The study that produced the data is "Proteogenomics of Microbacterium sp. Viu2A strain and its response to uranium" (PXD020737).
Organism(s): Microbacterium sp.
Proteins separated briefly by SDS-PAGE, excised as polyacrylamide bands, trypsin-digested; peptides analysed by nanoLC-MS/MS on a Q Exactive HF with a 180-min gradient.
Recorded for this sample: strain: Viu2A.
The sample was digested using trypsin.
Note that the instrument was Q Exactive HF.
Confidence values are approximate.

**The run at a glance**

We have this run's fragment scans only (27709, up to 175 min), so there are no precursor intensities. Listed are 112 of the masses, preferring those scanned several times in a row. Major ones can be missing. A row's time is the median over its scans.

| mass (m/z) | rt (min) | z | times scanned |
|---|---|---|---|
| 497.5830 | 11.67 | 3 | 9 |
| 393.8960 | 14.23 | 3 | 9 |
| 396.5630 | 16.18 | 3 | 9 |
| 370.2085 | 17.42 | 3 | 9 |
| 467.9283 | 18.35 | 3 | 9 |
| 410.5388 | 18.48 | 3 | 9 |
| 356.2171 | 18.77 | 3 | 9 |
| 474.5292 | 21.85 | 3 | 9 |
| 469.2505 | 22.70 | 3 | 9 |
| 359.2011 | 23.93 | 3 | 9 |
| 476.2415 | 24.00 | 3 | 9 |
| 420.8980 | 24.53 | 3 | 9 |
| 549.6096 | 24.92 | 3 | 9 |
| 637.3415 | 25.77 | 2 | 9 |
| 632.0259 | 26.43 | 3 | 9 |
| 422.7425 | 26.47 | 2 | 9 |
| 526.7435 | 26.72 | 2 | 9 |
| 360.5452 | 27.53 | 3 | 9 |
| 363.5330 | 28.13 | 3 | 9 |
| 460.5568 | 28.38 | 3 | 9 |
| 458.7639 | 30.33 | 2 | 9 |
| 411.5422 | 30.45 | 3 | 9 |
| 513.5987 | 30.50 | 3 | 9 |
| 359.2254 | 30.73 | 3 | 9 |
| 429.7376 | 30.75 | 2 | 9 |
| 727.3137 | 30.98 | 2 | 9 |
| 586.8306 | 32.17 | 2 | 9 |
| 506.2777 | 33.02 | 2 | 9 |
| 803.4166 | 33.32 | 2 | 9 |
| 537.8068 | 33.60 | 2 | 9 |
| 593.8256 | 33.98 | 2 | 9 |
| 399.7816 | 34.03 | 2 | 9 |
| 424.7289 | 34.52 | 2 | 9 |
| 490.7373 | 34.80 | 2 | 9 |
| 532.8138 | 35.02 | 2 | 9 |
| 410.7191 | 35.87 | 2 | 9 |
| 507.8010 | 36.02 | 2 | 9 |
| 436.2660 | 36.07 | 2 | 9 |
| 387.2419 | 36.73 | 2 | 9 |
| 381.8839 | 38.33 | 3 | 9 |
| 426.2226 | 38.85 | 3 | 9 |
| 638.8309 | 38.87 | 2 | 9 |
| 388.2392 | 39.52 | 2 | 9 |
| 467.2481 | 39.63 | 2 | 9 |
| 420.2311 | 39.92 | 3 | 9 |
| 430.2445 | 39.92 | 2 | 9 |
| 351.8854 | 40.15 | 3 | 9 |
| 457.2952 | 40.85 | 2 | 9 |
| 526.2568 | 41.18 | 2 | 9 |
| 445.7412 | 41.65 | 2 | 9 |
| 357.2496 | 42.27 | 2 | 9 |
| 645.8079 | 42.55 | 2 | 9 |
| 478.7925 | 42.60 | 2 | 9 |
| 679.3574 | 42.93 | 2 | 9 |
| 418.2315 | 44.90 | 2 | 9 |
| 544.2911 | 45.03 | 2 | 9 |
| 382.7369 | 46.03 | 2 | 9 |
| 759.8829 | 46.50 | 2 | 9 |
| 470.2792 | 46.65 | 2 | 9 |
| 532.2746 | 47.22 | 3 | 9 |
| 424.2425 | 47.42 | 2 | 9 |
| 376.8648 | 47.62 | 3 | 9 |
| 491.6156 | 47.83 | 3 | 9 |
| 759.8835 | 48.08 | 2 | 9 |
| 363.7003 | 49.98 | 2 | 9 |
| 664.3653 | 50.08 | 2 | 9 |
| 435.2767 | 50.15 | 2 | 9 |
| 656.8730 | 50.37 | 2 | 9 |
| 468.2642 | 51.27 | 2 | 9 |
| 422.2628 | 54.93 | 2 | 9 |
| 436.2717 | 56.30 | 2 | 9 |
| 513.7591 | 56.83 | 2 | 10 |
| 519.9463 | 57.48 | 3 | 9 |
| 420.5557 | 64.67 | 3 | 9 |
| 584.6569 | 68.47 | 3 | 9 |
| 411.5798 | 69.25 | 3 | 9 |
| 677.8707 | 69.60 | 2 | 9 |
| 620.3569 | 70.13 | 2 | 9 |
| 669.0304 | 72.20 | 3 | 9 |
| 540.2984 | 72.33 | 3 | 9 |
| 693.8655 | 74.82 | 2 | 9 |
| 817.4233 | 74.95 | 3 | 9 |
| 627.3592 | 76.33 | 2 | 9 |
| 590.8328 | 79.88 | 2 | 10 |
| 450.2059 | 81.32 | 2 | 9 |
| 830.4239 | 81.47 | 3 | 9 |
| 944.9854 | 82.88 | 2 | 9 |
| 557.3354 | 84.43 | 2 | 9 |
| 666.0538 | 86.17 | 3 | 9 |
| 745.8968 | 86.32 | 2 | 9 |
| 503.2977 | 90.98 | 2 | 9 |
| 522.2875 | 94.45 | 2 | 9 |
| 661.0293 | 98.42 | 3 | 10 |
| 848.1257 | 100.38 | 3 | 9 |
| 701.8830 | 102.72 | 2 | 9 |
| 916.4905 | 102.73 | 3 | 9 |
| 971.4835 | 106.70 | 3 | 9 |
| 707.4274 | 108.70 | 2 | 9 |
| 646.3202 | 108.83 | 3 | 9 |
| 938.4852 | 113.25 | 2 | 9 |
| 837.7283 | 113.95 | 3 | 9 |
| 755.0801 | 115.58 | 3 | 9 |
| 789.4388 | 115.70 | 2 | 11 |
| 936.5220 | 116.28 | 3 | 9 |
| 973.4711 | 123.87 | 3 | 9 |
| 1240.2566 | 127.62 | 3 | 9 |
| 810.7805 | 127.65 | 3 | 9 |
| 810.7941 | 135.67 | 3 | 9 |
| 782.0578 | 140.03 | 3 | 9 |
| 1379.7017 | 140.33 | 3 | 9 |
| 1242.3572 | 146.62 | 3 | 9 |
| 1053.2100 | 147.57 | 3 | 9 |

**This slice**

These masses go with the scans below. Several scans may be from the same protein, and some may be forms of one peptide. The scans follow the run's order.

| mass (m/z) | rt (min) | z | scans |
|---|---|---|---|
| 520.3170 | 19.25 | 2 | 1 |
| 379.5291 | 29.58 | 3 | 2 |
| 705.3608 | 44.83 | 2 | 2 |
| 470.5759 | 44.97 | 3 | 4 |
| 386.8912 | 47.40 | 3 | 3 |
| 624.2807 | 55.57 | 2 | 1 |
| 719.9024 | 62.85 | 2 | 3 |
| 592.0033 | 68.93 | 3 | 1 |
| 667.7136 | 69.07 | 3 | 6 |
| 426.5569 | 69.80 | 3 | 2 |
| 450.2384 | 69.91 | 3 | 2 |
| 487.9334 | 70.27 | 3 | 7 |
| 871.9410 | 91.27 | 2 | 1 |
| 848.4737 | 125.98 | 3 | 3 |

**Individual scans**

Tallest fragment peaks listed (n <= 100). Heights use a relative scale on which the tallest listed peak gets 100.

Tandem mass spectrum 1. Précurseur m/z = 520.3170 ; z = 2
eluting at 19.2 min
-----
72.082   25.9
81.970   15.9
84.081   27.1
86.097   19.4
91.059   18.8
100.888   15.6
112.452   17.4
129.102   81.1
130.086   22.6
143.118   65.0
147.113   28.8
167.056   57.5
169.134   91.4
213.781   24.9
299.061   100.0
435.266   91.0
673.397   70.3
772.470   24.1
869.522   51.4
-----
ID: VAPVVDRGVK
P(correct): 0.90
Peak annotations: 147.113 is y1, 673.397 is y6, 772.470 is y7, 869.522 is y8, 435.266 is y8^2, 129.102 is y1-18, 130.086 is y1-17, 143.118 is a2, 72.082 is V immonium, 84.081 is K-17 immonium

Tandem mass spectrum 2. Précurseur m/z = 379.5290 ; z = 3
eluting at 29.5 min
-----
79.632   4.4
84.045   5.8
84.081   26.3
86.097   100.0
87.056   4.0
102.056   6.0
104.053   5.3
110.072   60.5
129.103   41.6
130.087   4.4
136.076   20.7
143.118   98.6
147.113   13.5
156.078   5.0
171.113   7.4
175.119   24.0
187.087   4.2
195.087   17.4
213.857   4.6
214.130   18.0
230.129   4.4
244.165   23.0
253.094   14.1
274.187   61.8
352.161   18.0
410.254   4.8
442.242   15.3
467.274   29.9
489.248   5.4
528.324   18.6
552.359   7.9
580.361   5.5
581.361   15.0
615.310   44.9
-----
ID: GIVDHPEDVR
P(correct): 0.90
Peak annotations: 175.119 is y1, 274.187 is y2, 615.310 is y5, 171.113 is b2, 143.118 is a2, 253.094 is int. DH, 352.161 is int. VDH, 84.045 is E-18 immonium, 86.097 is L/I immonium, 102.056 is E immonium, 110.072 is H immonium

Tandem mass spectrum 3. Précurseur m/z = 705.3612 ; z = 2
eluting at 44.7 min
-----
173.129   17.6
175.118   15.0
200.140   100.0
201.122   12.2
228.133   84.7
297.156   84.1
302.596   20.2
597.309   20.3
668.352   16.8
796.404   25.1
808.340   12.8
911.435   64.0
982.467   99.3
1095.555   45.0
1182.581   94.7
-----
ID: NLSIADQAAHVDR
P(correct): 0.99
Peak annotations: 175.118 is y1, 597.309 is y5, 668.352 is y6, 796.404 is y7, 911.435 is y8, 982.467 is y9, 1095.555 is y10, 1182.581 is y11, 228.133 is b2, 297.156 is b3-18, 200.140 is a2, 173.129 is int. LS-28, 201.122 is int. LS

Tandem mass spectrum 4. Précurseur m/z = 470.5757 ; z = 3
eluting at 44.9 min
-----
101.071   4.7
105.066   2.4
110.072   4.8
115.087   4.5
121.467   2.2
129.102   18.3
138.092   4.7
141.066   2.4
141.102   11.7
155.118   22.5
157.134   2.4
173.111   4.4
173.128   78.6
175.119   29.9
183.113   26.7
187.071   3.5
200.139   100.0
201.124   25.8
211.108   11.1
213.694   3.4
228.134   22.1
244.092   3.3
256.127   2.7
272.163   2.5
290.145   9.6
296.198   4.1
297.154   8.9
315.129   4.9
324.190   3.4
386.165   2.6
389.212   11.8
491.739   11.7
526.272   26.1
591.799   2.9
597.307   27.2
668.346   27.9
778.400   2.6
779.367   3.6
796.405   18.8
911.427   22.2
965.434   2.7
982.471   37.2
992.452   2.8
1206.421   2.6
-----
Same neutral mass as scan 3, at another charge and at about the same time. Shared peaks include that scan's b2, y1, y5, y6, y7, y8 and y9.
ID: NLSIADQAAHVDR
P(correct): 0.99
Peak annotations: 175.119 is y1, 290.145 is y2, 389.212 is y3, 526.272 is y4, 597.307 is y5, 668.346 is y6, 796.405 is y7, 911.427 is y8, 982.471 is y9, 491.739 is y9^2, 591.799 is y11^2, 228.134 is b2, 778.400 is y7-18, 965.434 is y9-17, 211.108 is b2-17, 297.154 is b3-18, 200.139 is a2, 173.128 is int. LS-28, 183.113 is int. LS-18, 187.071 is int. AD, 201.124 is int. LS, 244.092 is int. DQ, 272.163 is int. SIA, 315.129 is int. ADQ, 386.165 is int. ADQA, 101.071 is Q immonium, 110.072 is H immonium

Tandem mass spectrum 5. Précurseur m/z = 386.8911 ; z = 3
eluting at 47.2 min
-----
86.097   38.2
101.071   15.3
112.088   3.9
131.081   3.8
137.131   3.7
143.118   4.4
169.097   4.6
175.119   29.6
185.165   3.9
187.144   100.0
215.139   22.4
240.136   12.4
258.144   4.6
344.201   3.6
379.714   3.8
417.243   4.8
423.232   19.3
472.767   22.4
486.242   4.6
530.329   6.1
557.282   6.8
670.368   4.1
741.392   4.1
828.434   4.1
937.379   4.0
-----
ID: TLVSALADGRR
P(correct): 0.99
Peak annotations: 175.119 is y1, 344.201 is y6^2, 379.714 is y7^2, 423.232 is y8^2, 472.767 is y9^2, 215.139 is b2, 828.434 is b9, 486.242 is y4-17, 557.282 is y5-17, 670.368 is y6-17, 741.392 is y7-17, 187.144 is a2, 240.136 is int. VSA-18, 258.144 is int. VSA, 86.097 is L/I immonium, 112.088 is R-17 immonium

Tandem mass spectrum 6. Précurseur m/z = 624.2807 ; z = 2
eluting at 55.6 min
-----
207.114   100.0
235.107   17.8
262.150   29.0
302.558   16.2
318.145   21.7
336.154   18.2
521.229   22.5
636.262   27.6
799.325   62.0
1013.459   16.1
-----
ID: SFTIYDSGDSR
P(correct): 0.99
Peak annotations: 262.150 is y2, 521.229 is y5, 636.262 is y6, 799.325 is y7, 1013.459 is y9, 235.107 is b2, 336.154 is b3, 318.145 is b3-18, 207.114 is a2

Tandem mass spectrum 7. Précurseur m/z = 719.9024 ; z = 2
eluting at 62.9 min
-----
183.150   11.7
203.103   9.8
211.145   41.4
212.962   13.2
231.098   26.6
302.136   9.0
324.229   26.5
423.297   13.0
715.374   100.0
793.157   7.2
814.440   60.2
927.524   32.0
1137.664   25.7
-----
ID: TEAPLIVPSTTGPR
P(correct): 0.90
Peak annotations: 715.374 is y7, 814.440 is y8, 927.524 is y9, 1137.664 is y11, 231.098 is b2, 302.136 is b3, 203.103 is a2, 183.150 is int. PL-28, 211.145 is int. PL, 324.229 is int. PLI, 423.297 is int. PLIV

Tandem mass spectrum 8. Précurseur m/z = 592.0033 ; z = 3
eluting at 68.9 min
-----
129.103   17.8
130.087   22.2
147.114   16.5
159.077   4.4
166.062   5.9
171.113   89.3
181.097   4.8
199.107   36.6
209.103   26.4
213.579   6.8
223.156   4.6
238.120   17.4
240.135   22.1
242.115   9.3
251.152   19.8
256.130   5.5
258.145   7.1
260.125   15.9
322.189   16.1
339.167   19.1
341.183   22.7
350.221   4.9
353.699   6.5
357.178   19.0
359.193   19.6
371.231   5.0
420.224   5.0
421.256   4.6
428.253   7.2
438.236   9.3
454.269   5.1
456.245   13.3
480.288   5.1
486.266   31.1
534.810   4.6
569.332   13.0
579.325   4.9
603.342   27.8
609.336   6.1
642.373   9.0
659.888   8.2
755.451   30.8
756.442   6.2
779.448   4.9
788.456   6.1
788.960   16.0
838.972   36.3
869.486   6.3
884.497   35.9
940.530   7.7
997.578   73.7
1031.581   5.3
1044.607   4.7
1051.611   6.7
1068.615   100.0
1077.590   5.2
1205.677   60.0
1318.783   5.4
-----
ID: PTGTVIHAIELRPGGGAK
P(correct): 0.99
Peak annotations: 147.114 is y1, 486.266 is y6, 642.373 is y7, 755.451 is y8, 884.497 is y9, 997.578 is y10, 1068.615 is y11, 534.810 is y11^2, 1205.677 is y12, 603.342 is y12^2, 1318.783 is y13, 659.888 is y13^2, 788.456 is y16^2, 838.972 is y17^2, 199.107 is b2, 256.130 is b3, 357.178 is b4, 456.245 is b5, 569.332 is b6, 353.699 is b7^2, 129.103 is y1-18, 130.087 is y1-17, 258.145 is y3-17, 779.448 is y16-18^2, 181.097 is b2-18, 238.120 is b3-18, 339.167 is b4-18, 438.236 is b5-18, 171.113 is a2, 428.253 is a5, 159.077 is int. TG, 209.103 is int. HA, 223.156 is int. IH-28, 242.115 is int. TGT-18, 251.152 is int. IH, 260.125 is int. TGT, 322.189 is int. IHA, 350.221 is int. VIH, 359.193 is int. TGTV, 371.231 is int. GTVI, 421.256 is int. VIHA

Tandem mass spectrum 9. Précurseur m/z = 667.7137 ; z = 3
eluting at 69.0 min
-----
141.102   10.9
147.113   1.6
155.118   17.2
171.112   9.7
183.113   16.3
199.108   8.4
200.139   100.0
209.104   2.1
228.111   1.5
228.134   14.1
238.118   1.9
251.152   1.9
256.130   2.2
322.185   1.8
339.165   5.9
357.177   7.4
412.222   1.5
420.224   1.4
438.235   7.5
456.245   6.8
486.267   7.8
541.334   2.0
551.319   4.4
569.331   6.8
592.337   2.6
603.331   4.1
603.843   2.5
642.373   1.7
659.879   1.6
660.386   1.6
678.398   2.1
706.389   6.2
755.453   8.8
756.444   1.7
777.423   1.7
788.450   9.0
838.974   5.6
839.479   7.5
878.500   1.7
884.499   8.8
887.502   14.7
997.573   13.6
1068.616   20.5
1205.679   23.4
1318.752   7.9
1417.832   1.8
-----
Compared with scan 8, the neutral mass is about 227.13 Da heavier. Shared peaks include scan 8's y9, y10, y11, y12, y12^2, y13^2, y16^2 and y17^2.
ID: NIPTGTVIHAIELRPGGGAK
P(correct): 0.99
Peak annotations: 147.113 is y1, 486.267 is y6, 642.373 is y7, 755.453 is y8, 884.499 is y9, 997.573 is y10, 1068.616 is y11, 1205.679 is y12, 603.331 is y12^2, 1318.752 is y13, 659.879 is y13^2, 1417.832 is y14, 788.450 is y16^2, 838.974 is y17^2, 887.502 is y18^2, 228.134 is b2, 878.500 is y18-18^2, 200.139 is a2, 171.112 is int. PT-28, 199.108 is int. PT, 209.104 is int. HA, 238.118 is int. PTG-18, 251.152 is int. IH, 256.130 is int. PTG, 322.185 is int. IHA, 357.177 is int. PTGT, 456.245 is int. PTGTV, 569.331 is int. PTGTVI, 660.386 is y13^2 M+1, 839.479 is y17^2 M+1

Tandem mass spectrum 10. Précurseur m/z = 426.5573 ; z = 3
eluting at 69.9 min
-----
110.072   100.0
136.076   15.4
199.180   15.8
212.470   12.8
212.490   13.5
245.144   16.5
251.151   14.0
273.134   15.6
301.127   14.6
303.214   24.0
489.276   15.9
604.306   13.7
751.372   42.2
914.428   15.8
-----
ID: LLHYFDGEKR
P(correct): 0.99
Peak annotations: 303.214 is y2, 489.276 is y4, 245.144 is y4^2, 604.306 is y5, 751.372 is y6, 914.428 is y7, 199.180 is a2, 251.151 is int. LH, 273.134 is int. HY-28, 301.127 is int. HY, 110.072 is H immonium, 136.076 is Y immonium

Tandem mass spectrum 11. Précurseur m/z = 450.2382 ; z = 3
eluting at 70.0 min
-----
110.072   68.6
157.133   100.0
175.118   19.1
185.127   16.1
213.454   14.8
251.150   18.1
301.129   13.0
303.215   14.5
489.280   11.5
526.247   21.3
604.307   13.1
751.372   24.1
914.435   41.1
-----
Compared with scan 10, this peptide measures about 71.04 Da heavier. Recurring here: that scan's y2, y4, y5, y6 and y7.
ID: ALLHYFDGEKR
P(correct): 0.99
Peak annotations: 175.118 is y1, 303.215 is y2, 489.280 is y4, 604.307 is y5, 751.372 is y6, 914.435 is y7, 526.247 is y8^2, 185.127 is b2, 157.133 is a2, 251.150 is int. LH, 301.129 is int. HY, 110.072 is H immonium

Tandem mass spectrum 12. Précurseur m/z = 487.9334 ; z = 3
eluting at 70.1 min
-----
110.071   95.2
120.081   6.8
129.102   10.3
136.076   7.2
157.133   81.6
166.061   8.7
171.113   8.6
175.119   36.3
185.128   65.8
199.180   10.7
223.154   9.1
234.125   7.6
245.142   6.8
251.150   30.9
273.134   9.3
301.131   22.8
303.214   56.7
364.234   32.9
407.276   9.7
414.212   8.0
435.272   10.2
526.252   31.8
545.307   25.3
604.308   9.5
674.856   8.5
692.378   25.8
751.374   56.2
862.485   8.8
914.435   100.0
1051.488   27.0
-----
Against scan 11, the neutral mass is about 113.09 Da heavier. Recurring here: scan 11's y1, y2, y5, y6, y7 and y8^2.
ID: IALLHYFDGEKR
P(correct): 0.99
Peak annotations: 175.119 is y1, 303.214 is y2, 245.142 is y4^2, 604.308 is y5, 751.374 is y6, 914.435 is y7, 1051.488 is y8, 526.252 is y8^2, 674.856 is y11^2, 185.128 is b2, 157.133 is a2, 223.154 is int. LH-28, 251.150 is int. LH, 273.134 is int. HY-28, 301.131 is int. HY, 364.234 is int. LLH, 414.212 is int. LHY, 435.272 is int. ALLH, 110.071 is H immonium, 120.081 is F immonium, 136.076 is Y immonium

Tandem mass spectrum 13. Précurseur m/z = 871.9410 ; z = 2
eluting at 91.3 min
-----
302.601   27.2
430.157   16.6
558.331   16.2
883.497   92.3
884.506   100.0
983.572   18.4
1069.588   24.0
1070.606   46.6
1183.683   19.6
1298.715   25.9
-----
ID: MGDAADLSVPLDVQVGR
P(correct): 0.60
Peak annotations: 558.331 is y5, 883.497 is y8, 1069.588 is y10, 884.506 is y8 M+1

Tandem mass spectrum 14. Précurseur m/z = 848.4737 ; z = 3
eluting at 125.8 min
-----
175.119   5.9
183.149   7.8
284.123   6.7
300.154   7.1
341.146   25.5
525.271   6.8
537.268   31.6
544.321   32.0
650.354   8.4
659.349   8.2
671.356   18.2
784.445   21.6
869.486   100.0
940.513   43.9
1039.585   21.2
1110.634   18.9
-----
ID: LLTDVELPVGPADLAVAPIDAQAVR
P(correct): 0.90
Peak annotations: 175.119 is y1, 544.321 is y5, 659.349 is y6, 869.486 is y8, 940.513 is y9, 1039.585 is y10, 1110.634 is y11, 671.356 is b6, 784.445 is b7, 284.123 is int. PAD, 300.154 is int. ADL, 341.146 is int. GPAD, 525.271 is int. PIDAQ, 537.268 is int. PVGPAD

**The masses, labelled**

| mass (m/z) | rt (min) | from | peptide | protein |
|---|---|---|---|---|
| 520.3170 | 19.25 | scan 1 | VAPVVDRGVK | DNA helicase (A0A4Y4B0K4) |
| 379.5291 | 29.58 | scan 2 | GIVDHPEDVR | RNA-binding protein (A0ACD4B1L2) |
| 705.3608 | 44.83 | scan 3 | NLSIADQAAHVDR | guaB |
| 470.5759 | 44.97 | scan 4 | NLSIADQAAHVDR | guaB |
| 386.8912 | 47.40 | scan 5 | TLVSALADGRR | RNA-binding protein (A0ACD4B1L2) |
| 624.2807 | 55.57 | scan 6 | SFTIYDSGDSR | DNA 3'-5' helicase (A0AAJ5VD16) |
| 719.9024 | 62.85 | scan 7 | TEAPLIVPSTTGPR | DNA 3'-5' helicase (A0AAJ5VD16) |
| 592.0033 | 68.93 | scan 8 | PTGTVIHAIELRPGGGAK | rplB |
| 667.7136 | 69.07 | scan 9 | NIPTGTVIHAIELRPGGGAK | rplB |
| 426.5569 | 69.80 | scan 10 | LLHYFDGEKR | rplB |
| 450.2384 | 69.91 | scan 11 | ALLHYFDGEKR | rplB |
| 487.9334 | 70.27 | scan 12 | IALLHYFDGEKR | rplB |
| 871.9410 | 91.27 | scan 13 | MGDAADLSVPLDVQVGR (uncertain) | polA, if the peptide is right |
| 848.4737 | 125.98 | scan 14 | LLTDVELPVGPADLAVAPIDAQAVR | polA |

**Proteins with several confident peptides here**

- Scans 2 and 5: 2 peptides of RNA-binding protein (NMQ05_09680, A0ACD4B1L2, Microbacterium maritypicum). These scans cover residues 12-21 and 58-68 of its 76 residues.
- Scans 6 and 7: 2 peptides of DNA 3'-5' helicase (PWF71_04700, A0AAJ5VD16, Microbacterium maritypicum). These scans cover residues 2-15 and 129-139 of its 824 residues.
- Scans 8, 9, 10, 11 and 12: 5 peptides of 50S ribosomal protein L2 (rplB, A0ACD4B3S3, Microbacterium maritypicum). These scans cover residues 92-103 and 135-154 of its 279 residues.